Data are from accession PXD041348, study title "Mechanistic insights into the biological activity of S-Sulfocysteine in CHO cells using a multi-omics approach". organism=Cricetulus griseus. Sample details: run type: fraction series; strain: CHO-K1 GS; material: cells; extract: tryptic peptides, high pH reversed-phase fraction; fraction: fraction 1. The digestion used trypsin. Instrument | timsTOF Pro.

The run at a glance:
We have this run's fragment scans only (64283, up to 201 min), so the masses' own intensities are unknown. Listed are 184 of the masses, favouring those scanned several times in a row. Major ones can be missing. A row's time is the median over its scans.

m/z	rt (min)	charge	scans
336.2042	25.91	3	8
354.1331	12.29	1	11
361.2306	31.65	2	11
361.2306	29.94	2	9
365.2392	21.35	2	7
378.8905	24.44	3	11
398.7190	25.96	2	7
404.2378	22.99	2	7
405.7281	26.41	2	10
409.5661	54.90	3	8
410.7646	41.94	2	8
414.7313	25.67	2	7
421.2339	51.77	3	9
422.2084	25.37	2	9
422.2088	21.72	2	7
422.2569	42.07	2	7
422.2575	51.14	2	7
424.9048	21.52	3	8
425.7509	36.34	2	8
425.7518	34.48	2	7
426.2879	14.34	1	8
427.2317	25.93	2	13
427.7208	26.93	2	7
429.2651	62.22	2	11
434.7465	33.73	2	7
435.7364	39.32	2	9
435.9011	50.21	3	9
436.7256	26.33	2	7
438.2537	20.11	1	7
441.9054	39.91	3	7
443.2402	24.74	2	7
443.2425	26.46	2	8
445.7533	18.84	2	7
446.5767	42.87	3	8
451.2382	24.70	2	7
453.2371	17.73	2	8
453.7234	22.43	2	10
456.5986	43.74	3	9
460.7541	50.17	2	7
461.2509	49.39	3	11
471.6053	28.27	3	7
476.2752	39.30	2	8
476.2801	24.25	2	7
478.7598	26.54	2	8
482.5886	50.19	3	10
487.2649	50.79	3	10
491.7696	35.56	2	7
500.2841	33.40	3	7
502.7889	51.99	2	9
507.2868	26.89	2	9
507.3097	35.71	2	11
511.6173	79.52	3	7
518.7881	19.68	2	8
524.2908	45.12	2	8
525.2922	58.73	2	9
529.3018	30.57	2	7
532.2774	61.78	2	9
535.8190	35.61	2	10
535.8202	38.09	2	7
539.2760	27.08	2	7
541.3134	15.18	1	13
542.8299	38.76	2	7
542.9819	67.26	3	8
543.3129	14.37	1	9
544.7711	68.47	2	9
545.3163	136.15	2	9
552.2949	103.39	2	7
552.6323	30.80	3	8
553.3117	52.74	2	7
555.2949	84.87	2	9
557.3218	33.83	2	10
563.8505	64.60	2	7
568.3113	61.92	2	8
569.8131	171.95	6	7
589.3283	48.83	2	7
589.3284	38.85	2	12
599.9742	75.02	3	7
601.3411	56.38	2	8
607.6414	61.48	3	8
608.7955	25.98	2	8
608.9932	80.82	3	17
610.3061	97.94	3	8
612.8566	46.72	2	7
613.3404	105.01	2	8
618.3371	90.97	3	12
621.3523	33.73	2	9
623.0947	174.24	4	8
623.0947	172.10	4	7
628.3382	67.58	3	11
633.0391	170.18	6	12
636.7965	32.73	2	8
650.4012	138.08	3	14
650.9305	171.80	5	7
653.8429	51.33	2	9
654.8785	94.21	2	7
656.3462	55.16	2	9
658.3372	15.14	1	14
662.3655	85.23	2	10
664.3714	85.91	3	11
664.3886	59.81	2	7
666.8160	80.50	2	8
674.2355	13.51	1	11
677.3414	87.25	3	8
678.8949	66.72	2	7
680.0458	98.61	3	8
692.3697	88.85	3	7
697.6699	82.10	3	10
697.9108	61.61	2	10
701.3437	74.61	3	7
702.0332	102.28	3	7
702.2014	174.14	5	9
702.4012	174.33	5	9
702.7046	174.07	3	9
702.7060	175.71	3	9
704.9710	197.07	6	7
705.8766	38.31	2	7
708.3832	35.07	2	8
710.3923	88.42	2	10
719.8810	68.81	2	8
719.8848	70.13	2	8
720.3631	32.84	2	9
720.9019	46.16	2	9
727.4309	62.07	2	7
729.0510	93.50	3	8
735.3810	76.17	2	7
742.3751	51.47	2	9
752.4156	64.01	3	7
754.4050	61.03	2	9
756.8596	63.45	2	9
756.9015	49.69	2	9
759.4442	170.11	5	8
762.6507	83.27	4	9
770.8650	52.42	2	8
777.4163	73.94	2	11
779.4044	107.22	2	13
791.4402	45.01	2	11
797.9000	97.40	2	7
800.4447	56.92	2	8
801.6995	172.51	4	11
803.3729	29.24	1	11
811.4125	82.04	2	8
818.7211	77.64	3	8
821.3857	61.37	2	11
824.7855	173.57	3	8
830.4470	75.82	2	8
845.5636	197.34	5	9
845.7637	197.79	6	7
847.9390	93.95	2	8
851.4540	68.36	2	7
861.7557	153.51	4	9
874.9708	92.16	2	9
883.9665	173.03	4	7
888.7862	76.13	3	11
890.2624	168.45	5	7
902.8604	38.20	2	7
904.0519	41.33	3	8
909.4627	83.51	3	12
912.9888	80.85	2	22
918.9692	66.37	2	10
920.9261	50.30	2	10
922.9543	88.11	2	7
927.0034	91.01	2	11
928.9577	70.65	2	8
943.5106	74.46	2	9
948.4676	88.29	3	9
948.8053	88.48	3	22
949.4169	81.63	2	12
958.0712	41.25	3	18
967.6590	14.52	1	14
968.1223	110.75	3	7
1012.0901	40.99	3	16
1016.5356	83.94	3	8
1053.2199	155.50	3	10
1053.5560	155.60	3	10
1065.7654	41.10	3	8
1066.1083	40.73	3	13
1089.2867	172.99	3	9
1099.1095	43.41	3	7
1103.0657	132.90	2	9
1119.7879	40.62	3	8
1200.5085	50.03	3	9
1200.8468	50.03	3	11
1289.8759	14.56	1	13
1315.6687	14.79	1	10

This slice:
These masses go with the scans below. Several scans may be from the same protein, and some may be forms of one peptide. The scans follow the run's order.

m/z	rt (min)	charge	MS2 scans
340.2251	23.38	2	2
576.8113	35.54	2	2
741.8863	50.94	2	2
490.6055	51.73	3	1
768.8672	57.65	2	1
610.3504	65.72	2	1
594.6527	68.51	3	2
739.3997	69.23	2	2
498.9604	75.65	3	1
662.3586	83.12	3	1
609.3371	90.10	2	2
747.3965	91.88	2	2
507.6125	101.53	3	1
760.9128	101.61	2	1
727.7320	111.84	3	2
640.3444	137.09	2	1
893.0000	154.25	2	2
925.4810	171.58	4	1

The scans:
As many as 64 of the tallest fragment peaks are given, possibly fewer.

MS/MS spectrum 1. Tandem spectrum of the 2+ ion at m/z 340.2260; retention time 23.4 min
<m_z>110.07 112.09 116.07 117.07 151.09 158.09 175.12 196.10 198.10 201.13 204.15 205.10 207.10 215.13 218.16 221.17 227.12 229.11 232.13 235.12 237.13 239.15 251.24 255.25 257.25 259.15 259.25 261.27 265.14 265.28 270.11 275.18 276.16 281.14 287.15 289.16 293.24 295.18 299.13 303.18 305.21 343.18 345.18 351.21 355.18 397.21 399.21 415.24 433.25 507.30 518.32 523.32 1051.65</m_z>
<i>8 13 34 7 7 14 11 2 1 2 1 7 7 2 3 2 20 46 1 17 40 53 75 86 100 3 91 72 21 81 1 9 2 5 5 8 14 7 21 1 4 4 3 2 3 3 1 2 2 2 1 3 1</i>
Peak annotations: no assignments
Best match: unidentified

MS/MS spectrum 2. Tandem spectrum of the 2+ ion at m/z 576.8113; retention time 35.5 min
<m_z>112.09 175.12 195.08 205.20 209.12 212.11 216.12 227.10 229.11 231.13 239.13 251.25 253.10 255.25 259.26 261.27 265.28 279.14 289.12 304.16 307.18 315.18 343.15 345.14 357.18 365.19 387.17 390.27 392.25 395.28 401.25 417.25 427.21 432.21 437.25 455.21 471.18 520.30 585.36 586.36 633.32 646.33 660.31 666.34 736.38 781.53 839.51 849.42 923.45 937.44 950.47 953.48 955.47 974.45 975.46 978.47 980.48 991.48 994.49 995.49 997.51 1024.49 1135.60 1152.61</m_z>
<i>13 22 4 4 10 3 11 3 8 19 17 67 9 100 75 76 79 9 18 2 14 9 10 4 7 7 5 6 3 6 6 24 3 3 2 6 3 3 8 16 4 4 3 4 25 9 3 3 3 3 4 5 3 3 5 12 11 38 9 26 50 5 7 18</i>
Peak annotations:
- 112.09: imm(R-NH3)
- 175.12: y1
- 304.16: y2
- 392.25: b1
- 417.25: y3
- 520.30: b2
- 633.32: y5
- 736.38: b4
- 1152.61: parent
Best match: [+304.2071]-SQTDIER (90%)
Protein: Oxysterol-binding protein (Osbpl3, A0A8C2MEM6)

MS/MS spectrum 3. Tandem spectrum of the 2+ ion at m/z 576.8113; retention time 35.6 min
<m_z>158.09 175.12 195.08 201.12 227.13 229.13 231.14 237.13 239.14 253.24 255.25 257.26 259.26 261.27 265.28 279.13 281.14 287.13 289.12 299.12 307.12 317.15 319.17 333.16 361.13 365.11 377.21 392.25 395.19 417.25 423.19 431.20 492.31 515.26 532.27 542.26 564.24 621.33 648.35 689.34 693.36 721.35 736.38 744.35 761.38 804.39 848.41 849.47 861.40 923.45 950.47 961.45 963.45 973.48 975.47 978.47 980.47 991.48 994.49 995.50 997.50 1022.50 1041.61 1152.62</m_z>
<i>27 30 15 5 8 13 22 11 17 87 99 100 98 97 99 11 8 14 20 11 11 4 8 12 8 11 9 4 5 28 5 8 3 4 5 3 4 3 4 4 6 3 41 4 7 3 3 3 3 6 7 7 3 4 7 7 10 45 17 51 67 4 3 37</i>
Same precursor as scan 2 and at about the same time. The peaks in common include that scan's b1, b4, y1 and y3.
Peak annotations:
- 158.09: y1-NH3
- 175.12: y1
- 287.13: y2-NH3
- 392.25: b1
- 417.25: y3
- 492.31: a2
- 515.26: y4-NH3
- 532.27: y4
- 736.38: b4
- 744.35: y6-NH3
- 761.38: y6
- 849.47: b5
- 1152.62: parent
Best match: [+304.2071]-SQTDIER (90%)
Protein: Oxysterol-binding protein (Osbpl3, A0A8C2MEM6)

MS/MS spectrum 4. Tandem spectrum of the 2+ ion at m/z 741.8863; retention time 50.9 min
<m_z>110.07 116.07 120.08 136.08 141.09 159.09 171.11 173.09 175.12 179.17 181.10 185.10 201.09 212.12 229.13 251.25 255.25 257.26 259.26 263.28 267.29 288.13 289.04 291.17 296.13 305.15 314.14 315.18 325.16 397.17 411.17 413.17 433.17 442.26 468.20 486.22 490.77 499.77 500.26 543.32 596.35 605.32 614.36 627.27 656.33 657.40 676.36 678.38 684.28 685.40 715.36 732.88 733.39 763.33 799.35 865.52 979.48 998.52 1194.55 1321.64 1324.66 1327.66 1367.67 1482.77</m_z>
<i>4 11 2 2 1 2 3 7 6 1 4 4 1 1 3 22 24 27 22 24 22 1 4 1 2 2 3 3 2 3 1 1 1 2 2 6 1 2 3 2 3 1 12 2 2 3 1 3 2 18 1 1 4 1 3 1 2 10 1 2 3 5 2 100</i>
Peak annotations:
- 175.12: y1
- 605.32: y5
- 676.36: y6
- 678.38: b4
- 732.88: parent-H2O++
- 1482.77: parent
Best match: [+304.2071]-SQSAEATSELR (90%)
Protein: WASH complex subunit 2 (Washc2, Q91Y25)
Further peaks fit a co-eluting peptide: [+304.2071]-HTAAPTDPTDGP (2+), giving y1 116.07, y2 173.09, y5 486.22, b3 614.36, b4 685.40, y8 799.35, b7 998.52

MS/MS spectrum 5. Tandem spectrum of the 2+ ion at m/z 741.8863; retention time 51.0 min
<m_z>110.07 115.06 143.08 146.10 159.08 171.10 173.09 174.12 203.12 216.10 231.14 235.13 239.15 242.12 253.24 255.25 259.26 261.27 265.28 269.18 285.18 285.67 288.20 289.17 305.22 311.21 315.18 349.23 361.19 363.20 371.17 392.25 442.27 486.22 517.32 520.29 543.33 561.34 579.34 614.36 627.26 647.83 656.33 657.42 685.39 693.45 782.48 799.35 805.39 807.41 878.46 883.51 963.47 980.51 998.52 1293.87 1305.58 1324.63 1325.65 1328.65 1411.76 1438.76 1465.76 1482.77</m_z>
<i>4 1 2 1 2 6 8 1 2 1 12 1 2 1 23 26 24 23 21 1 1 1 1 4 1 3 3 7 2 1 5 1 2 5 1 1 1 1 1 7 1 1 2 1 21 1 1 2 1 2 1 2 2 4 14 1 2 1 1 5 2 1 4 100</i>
Peak annotations:
- 288.20: y2
- 392.25: b1
- 520.29: b2
- 579.34: a3
- 805.39: y7
- 807.41: b5
- 878.46: b6
- 963.47: y9
- 1482.77: parent
Best match: [+304.2071]-SQSAEATSELR (90%)
Protein: WASH complex subunit 2 (Washc2, Q91Y25)

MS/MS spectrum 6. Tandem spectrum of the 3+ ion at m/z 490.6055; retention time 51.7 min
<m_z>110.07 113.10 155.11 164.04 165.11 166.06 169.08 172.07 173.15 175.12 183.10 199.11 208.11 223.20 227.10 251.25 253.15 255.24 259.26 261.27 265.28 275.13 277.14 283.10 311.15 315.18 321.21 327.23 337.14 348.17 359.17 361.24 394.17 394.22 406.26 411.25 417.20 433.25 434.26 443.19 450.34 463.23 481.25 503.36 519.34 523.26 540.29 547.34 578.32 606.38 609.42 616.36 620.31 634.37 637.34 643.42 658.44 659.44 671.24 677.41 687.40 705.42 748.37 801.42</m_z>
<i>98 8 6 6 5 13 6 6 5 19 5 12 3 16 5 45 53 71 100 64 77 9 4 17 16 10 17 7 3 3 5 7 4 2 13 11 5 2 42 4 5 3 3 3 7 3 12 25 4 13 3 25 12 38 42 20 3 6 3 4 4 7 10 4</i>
Peak annotations:
- 110.07: imm(H)
- 175.12: y1
- 394.22: y3-NH3
- 406.26: a1
- 411.25: y3
- 434.26: b1
- 463.23: internal-PEVH
- 519.34: a2
- 523.26: y4-NH3
- 540.29: y4
- 547.34: b2
- 606.38: a3
- 616.36: b3-H2O
- 620.31: y5-NH3
- 634.37: b3
- 637.34: y5
- 677.41: a4
- 687.40: b4-H2O
- 705.42: b4
- 748.37: y6-NH3
Best match: [+304.2071]-ELSAQPEVHR (99%)
Protein: LIM domain-containing protein 1 (H671_4g13220, A0A061I149)

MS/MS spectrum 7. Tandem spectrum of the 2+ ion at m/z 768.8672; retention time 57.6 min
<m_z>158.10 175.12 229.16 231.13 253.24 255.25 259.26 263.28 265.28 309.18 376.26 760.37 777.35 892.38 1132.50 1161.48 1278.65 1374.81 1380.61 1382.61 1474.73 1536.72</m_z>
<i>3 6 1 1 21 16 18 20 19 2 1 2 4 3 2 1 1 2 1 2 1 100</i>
Peak annotations:
- 158.10: y1-NH3
- 175.12: y1
- 760.37: b5
- 777.35: y6
- 892.38: y7
- 1132.50: b8
- 1161.48: y10
- 1536.72: parent
Best match: [+304.2071]-AGPDDNEEVMR (90%)
Protein: General transcription factor IIE subunit 1 (H671_4g12841, A0A061I3D1)

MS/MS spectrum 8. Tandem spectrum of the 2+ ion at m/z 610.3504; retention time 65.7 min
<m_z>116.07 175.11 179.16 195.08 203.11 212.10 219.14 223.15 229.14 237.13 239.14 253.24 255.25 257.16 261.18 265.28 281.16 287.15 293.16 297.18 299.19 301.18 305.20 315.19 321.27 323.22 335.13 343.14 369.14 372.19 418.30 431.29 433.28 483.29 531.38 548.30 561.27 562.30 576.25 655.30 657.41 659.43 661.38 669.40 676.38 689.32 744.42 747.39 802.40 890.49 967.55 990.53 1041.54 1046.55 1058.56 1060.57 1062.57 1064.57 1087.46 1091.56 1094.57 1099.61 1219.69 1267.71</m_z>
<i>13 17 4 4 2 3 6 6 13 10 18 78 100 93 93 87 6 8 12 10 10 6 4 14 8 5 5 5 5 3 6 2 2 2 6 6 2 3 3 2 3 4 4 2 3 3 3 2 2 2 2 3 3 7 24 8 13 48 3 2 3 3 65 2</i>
Peak annotations: no assignments
Best match: none found

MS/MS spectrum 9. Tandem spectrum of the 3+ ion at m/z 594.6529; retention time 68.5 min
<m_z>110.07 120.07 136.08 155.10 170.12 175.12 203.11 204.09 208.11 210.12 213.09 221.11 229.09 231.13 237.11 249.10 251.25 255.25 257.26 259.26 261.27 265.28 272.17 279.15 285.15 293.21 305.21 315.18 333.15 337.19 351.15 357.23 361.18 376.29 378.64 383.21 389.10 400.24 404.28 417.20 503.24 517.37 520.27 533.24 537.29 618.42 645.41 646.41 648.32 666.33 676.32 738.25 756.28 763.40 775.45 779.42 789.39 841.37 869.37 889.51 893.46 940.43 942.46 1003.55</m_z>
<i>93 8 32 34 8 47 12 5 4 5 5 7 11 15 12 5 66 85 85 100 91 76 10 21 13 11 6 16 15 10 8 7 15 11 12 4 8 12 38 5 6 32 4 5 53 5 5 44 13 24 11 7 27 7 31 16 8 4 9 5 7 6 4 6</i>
Peak annotations:
- 110.07: imm(H)
- 175.12: y1
- 272.17: y2
- 376.29: a1
- 400.24: y3
- 404.28: b1
- 517.37: b2
- 520.27: y4-NH3
- 537.29: y4
- 618.42: a3
- 646.41: b3
- 648.32: y5-H2O
- 666.33: y5
- 775.45: b4
- 779.42: y6
- 893.46: y7
- 1003.55: b6
Best match: [+304.2071]-VLEENNLEHQPR (99%)
Protein: Oxysterol-binding protein (Osbpl3, A0A8C2MEM6)

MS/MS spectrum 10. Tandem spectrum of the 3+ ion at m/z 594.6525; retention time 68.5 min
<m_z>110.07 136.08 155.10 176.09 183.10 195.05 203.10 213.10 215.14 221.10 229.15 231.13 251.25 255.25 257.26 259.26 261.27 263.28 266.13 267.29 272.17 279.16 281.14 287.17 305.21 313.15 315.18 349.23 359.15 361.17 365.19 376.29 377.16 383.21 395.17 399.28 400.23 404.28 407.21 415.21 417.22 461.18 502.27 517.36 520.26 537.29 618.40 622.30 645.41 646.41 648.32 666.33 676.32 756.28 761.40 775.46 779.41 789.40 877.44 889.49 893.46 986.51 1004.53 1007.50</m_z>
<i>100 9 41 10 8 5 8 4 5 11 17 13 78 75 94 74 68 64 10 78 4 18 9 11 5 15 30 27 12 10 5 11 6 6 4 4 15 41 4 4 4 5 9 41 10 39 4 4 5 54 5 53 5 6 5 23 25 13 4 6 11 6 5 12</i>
The same precursor as scan 9 and at about the same time. The peaks in common include scan 9's b3, b4, y2, y3, y4, y5, y6 and y7.
Peak annotations:
- 110.07: imm(H)
- 272.17: y2
- 305.21: cleaved tag
- 376.29: a1
- 383.21: y3-NH3
- 400.23: y3
- 404.28: b1
- 517.36: b2
- 520.26: y4-NH3
- 537.29: y4
- 618.40: a3
- 646.41: b3
- 648.32: y5-H2O
- 666.33: y5
- 761.40: y6-H2O
- 775.46: b4
- 779.41: y6
- 889.49: b5
- 893.46: y7
- 986.51: b6-NH3
- 1007.50: y8
Best match: [+304.2071]-VLEENNLEHQPR (99%)
Protein: Oxysterol-binding protein (Osbpl3, A0A8C2MEM6)

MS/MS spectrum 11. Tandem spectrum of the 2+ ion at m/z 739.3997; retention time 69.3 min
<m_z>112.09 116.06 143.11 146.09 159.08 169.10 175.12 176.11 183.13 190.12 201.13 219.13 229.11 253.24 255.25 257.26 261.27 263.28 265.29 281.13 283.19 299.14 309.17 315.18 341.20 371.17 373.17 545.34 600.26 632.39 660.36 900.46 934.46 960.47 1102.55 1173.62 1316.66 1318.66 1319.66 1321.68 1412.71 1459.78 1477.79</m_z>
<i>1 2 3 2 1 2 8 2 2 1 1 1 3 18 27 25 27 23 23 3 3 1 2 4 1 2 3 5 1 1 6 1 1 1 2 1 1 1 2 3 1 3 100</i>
Peak annotations:
- 112.09: imm(R-NH3)
- 175.12: y1
- 545.34: y5
- 660.36: y6
- 960.47: y10
- 1102.55: y12
- 1477.79: parent
Best match: [+304.2071]-AAAGGADDLSAVR (90%)
Protein: FHF complex subunit HOOK-interacting protein 1B (Fam160a2, G3IEE1)

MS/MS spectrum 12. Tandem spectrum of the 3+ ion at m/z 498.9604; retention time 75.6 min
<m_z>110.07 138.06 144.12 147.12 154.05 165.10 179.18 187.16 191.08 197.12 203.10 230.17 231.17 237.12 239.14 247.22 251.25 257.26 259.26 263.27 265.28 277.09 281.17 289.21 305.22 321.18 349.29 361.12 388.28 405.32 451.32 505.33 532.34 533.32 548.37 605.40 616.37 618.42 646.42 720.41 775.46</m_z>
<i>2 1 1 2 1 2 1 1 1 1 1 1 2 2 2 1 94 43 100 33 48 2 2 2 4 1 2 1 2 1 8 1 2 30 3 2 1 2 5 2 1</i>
Peak annotations: no assignments
Best match: no confident match

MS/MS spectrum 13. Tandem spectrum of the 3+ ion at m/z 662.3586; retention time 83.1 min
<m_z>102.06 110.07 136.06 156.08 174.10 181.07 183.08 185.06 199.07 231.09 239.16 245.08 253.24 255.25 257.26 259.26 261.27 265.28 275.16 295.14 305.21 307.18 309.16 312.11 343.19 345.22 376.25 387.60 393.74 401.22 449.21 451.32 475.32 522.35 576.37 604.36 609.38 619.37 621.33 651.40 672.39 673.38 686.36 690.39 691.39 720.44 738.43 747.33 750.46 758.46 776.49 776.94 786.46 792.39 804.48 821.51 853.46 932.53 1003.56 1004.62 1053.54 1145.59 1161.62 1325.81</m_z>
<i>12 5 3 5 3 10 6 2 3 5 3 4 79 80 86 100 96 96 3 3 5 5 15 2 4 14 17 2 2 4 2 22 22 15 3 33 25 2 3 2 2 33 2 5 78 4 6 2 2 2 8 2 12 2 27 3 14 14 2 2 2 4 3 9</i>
Peak annotations:
- 102.06: imm(E)
- 305.21: cleaved tag
- 376.25: b1
- 451.32: y1
- 475.32: b2
- 522.35: y2
- 576.37: a3
- 604.36: b3
- 609.38: y3
- 673.38: b4-H2O
- 691.39: b4
- 738.43: y4
- 776.49: a5
- 786.46: b5-H2O
- 804.48: b5
- 853.46: y5
- 932.53: b6
- 1003.56: b7
- 1053.54: y7
Best match: [+304.2071]-AVESIQAEDESAK[+304.2071] (99%)
Protein: E3 ubiquitin-protein transferase MAEA (Maea, A0A8C2LAA9)

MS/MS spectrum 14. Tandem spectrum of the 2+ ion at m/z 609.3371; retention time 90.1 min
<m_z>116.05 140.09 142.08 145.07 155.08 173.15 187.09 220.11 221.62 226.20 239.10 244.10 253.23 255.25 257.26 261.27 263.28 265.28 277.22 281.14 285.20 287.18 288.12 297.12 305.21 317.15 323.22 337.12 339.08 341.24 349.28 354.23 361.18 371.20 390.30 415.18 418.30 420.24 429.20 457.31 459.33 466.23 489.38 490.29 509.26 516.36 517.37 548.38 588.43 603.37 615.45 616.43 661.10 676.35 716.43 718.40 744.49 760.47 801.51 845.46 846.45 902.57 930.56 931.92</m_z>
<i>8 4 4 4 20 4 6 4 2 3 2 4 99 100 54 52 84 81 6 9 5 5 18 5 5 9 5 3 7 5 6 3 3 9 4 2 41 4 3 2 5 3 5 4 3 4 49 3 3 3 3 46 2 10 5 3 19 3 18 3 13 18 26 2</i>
Peak annotations:
- 288.12: y3
- 305.21: cleaved tag
- 390.30: a1
- 418.30: b1
- 489.38: a2
- 517.37: b2
- 588.43: a3
- 616.43: b3
- 744.49: b4
- 801.51: b5
- 930.56: b6
Best match: [+304.2071]-IVVQGEPGD (98%)
Protein: cAMP-dependent protein kinase type I-alpha regulatory subunit (Prkar1a, G3H853)

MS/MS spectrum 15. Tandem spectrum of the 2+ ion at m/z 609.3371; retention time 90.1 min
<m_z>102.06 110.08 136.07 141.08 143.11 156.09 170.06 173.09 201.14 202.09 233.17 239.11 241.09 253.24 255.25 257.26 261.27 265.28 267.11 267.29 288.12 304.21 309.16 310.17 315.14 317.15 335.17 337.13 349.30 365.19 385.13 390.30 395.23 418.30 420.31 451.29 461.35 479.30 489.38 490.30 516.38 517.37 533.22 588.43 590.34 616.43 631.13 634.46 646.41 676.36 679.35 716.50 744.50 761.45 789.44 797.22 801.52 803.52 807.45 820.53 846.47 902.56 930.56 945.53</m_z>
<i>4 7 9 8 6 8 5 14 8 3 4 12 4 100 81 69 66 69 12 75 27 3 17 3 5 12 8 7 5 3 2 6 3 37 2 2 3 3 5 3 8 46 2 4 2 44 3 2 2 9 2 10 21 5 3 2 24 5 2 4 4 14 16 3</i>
The same precursor as scan 14 and at about the same time. The peaks in common include scan 14's b1, b2, b3, b4, b5, b6 and y3.
Peak annotations:
- 102.06: imm(E)
- 288.12: y3
- 390.30: a1
- 418.30: b1
- 489.38: a2
- 517.37: b2
- 588.43: a3
- 616.43: b3
- 716.50: a4
- 744.50: b4
- 801.52: b5
- 902.56: a6
- 930.56: b6
Best match: [+304.2071]-IVVQGEPGD (98%)
Protein: cAMP-dependent protein kinase type I-alpha regulatory subunit (Prkar1a, G3H853)

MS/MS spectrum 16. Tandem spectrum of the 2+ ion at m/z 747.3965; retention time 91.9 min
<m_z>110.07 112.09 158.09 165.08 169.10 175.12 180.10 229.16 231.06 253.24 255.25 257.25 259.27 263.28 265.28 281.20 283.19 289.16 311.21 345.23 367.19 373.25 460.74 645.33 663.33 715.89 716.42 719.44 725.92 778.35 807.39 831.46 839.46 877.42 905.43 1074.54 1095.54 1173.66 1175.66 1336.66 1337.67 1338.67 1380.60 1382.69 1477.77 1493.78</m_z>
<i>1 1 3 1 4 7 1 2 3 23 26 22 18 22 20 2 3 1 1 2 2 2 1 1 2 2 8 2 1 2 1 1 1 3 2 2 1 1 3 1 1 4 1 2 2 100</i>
Peak annotations:
- 158.09: y1-NH3
- 175.12: y1
- 663.33: b4
- 716.42: y6
- 778.35: b5
- 831.46: y7
- 877.42: b6
- 1074.54: y10
- 1493.78: parent
Best match: [+304.2071]-DGADDVLTIDR (70%)
Protein: LIM domain-containing protein 1 (H671_4g13220, A0A061I149), if the peptide is right

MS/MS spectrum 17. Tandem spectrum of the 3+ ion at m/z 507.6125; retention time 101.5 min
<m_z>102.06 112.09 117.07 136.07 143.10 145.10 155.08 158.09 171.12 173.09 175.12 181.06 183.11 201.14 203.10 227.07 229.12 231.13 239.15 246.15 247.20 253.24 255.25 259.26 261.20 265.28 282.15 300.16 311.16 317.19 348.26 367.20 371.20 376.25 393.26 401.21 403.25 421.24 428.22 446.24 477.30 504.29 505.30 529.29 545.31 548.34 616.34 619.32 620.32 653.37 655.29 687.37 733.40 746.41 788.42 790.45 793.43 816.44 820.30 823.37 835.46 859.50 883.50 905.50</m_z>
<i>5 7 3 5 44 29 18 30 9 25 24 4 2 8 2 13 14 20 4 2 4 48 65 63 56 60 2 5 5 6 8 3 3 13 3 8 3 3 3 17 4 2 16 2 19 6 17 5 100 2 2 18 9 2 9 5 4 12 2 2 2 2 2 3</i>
Peak annotations:
- 102.06: imm(E)
- 158.09: y1-NH3
- 175.12: y1
- 300.16: y3-NH3
- 317.19: y3
- 348.26: a1
- 376.25: b1
- 428.22: y4-H2O
- 446.24: y4
- 477.30: a2
- 505.30: b2
- 545.31: y5
- 616.34: y6
- 620.32: b3
- 687.37: y7
- 733.40: b4
- 788.42: y8
- 816.44: b5-H2O
- 883.50: y9-H2O
- 905.50: b6
Best match: [+304.2071]-AEDITAAVEAAR (99%)
Protein: Aldehyde dehydrogenase family 16 member A1 (Aldh16a1, G3I000)

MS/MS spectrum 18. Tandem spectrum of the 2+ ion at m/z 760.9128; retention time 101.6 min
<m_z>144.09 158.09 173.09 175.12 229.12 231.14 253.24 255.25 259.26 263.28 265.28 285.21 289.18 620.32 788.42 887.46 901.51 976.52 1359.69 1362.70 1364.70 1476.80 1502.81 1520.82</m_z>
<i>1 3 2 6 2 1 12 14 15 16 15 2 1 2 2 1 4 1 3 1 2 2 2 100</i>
Same neutral mass as scan 17, at another charge and at about the same time. Shared peaks include scan 17's b3, y1 and y8.
Peak annotations:
- 158.09: y1-NH3
- 175.12: y1
- 620.32: b3
- 788.42: y8
- 901.51: y9
- 976.52: b7
- 1520.82: parent
Best match: [+304.2071]-AEDITAAVEAAR (90%)
Protein: Aldehyde dehydrogenase family 16 member A1 (Aldh16a1, G3I000)

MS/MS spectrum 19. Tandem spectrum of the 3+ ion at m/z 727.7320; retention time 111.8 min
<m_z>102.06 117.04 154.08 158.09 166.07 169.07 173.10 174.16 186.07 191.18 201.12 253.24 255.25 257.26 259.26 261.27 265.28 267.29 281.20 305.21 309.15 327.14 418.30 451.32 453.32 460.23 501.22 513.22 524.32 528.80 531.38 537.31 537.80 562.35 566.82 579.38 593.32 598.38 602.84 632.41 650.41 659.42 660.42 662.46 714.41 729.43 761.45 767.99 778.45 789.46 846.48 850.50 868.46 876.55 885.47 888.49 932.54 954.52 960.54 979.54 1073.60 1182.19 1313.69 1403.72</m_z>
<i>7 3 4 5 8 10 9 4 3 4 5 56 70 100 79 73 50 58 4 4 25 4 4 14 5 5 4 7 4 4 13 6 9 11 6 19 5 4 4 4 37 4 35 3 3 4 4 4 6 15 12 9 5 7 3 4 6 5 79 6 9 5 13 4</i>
Peak annotations:
- 305.21: cleaved tag
- 418.30: b1
- 451.32: y1
- 531.38: b2
- 562.35: y2-NH3
- 579.38: y2
- 650.41: y3
- 660.42: b3
- 761.45: y4-H2O
- 789.46: b4
- 846.48: b5
- 850.50: y5
- 932.54: a6
- 960.54: b6
- 979.54: y6
- 1073.60: b7
- 1313.69: b9-H2O
Best match: [+304.2071]-LLEEGNIEEAEAQK[+304.2071] (99%)
Protein: Oxysterol-binding protein (Osbpl3, A0A8C2MEM6)

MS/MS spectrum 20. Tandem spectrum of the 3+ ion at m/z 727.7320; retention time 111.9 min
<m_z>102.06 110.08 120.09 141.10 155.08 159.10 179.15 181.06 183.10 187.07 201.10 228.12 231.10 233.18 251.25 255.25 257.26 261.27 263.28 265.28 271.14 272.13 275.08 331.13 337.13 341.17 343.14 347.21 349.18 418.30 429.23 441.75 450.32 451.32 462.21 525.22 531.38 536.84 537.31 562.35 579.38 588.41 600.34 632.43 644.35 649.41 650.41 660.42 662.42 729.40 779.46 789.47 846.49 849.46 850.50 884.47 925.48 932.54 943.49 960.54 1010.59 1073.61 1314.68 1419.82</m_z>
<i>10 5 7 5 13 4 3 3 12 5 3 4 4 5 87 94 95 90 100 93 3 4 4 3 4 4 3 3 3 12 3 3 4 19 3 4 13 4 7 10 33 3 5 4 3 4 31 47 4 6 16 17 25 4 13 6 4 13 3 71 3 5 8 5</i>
Same precursor as scan 19 and at about the same time. Recurring here: scan 19's b4, b5, b6, b7, y1, y2, y3 and y5.
Peak annotations:
- 272.13: internal-AEA
- 418.30: b1
- 451.32: y1
- 531.38: b2
- 562.35: y2-NH3
- 579.38: y2
- 632.43: a3
- 650.41: y3
- 660.42: b3
- 779.46: y4
- 789.47: b4
- 846.49: b5
- 850.50: y5
- 932.54: a6
- 960.54: b6
- 1073.61: b7
- 1314.68: b9-NH3
Best match: [+304.2071]-LLEEGNIEEAEAQK[+304.2071] (99%)
Protein: Oxysterol-binding protein (Osbpl3, A0A8C2MEM6)

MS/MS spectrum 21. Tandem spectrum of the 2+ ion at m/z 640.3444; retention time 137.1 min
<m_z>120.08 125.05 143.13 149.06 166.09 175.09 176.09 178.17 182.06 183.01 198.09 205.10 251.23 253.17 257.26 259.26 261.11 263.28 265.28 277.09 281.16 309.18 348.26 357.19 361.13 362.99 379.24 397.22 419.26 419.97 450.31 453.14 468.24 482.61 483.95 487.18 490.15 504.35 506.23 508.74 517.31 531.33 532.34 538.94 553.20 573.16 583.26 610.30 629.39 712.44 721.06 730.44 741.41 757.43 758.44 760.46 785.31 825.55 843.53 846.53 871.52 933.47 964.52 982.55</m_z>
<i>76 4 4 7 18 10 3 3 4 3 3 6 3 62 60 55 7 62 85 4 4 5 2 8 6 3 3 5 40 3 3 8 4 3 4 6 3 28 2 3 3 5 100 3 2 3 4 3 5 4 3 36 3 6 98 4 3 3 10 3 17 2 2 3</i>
Peak annotations:
- 120.08: imm(F)
- 166.09: y1
- 419.26: b1
- 468.24: internal-PELQ
- 504.35: a2
- 532.34: b2
- 629.39: b3
- 730.44: a4
- 741.41: b4-NH3
- 758.44: b4
- 843.53: a5
- 871.52: b5
- 982.55: b6-NH3
Best match: [+304.2071]-NIPELQDF (95%)
Protein: Acetoacetyl-CoA synthetase (Aacs, A0A8C2MQ59)

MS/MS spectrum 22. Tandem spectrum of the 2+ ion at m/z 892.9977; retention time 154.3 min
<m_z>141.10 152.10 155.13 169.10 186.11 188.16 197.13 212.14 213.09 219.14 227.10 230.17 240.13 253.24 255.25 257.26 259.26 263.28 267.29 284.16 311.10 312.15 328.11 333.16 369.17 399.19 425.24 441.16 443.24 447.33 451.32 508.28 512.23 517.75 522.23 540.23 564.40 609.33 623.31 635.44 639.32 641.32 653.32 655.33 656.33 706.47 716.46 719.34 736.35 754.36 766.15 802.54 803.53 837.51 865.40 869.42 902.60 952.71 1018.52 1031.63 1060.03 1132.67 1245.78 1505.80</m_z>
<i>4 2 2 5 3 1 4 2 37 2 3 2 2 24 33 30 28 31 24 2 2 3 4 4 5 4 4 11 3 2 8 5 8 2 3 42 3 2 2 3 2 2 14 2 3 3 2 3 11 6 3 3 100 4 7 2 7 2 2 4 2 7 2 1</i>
Peak annotations:
- 169.10: internal-PA
- 240.13: internal-PAA
- 328.11: internal-DPD
- 425.24: internal-PDVL
- 441.16: b4
- 451.32: y1
- 512.23: a5
- 540.23: b5
- 564.40: y2
- 635.44: y3
- 653.32: b6
- 655.33: internal-PDVLTE
- 706.47: y4
- 736.35: b7-H2O
- 754.36: b7
- 803.53: y5
- 865.40: b8-H2O
- 902.60: y6
- 1031.63: y7
- 1132.67: y8
- 1245.78: y9
Best match: [+42.0106]-ADPDVLTEVPAALK[+304.2071] (99%)
Protein: General transcription factor IIE subunit 1 (H671_4g12841, A0A061I3D1)

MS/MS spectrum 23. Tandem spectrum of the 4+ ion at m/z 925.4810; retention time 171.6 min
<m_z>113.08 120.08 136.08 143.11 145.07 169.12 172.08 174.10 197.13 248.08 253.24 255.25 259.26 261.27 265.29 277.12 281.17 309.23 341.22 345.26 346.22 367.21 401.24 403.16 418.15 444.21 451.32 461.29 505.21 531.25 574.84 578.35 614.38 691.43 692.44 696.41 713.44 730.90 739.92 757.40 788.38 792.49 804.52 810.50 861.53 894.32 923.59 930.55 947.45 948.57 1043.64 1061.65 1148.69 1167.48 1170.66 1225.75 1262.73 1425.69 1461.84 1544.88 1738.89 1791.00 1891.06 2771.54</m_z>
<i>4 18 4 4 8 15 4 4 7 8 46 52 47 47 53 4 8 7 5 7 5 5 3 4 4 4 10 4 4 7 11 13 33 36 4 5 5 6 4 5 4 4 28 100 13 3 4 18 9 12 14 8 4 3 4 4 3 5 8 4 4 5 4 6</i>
Peak annotations:
- 120.08: imm(F)
- 197.13: internal-PV
- 451.32: y1
- 578.35: b3
- 614.38: y2
- 691.43: b4
- 713.44: y3
- 804.52: b5
- 810.50: y4
- 861.53: b6
- 923.59: y5
- 930.55: b7-H2O
- 948.57: b7
- 1043.64: b8-H2O
- 1061.65: b8
- 1148.69: b9
- 1170.66: y7
- 1262.73: b11
Best match: [+304.2071]-SSVLLGSISGGTDIISC[+57.0215]FMGQNSC[+57.0215]IPVYK[+304.2071] (99%)
Protein: Acetoacetyl-CoA synthetase (Aacs, A0A8C2MQ59)

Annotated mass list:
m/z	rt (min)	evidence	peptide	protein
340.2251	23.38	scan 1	unlabelled	-
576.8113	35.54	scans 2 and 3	[+304.2071]-SQTDIER	Osbpl3
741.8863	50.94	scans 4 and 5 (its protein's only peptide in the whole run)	[+304.2071]-SQSAEATSELR	Washc2 (rests on one peptide)
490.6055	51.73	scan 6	[+304.2071]-ELSAQPEVHR	LIM domain-containing protein 1 (A0A061I149)
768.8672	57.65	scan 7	[+304.2071]-AGPDDNEEVMR	General transcription factor IIE subunit 1 (A0A061I3D1)
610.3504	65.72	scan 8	unlabelled	-
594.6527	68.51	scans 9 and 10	[+304.2071]-VLEENNLEHQPR	Osbpl3
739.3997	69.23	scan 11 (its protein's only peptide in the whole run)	[+304.2071]-AAAGGADDLSAVR	Fam160a2 (rests on one peptide)
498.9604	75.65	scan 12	unlabelled	-
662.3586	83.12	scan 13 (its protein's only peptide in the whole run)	[+304.2071]-AVESIQAEDESAK[+304.2071]	Maea (rests on one peptide)
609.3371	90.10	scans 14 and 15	[+304.2071]-IVVQGEPGD	Prkar1a
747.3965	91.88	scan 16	[+304.2071]-DGADDVLTIDR (uncertain)	LIM domain-containing protein 1 (A0A061I149), if the peptide is right
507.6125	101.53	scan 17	[+304.2071]-AEDITAAVEAAR	Aldh16a1
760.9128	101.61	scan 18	[+304.2071]-AEDITAAVEAAR	Aldh16a1
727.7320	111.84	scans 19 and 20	[+304.2071]-LLEEGNIEEAEAQK[+304.2071]	Osbpl3
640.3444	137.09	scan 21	[+304.2071]-NIPELQDF	Aacs
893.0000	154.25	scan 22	[+42.0106]-ADPDVLTEVPAALK[+304.2071]	General transcription factor IIE subunit 1 (A0A061I3D1)
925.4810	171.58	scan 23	[+304.2071]-SSVLLGSISGGTDIISC[+57.0215]FMGQNSC[+57.0215]IPVYK[+304.2071]	Aacs

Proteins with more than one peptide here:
- Scans 2, 3, 9, 10, 19 and 20: 3 peptides of Oxysterol-binding protein (Osbpl3, A0A8C2MEM6). These scans cover residues 85-91, 815-828 and 841-852 of its 886 residues.
- Scans 7 and 22: 2 peptides of General transcription factor IIE subunit 1 (H671_4g12841, A0A061I3D1). These scans cover residues 2-15 and 313-323 of its 1421 residues.
- Scans 21 and 23: 2 peptides of Acetoacetyl-CoA synthetase (Aacs, A0A8C2MQ59). These scans cover residues 428-456 and 665-672 of its 672 residues.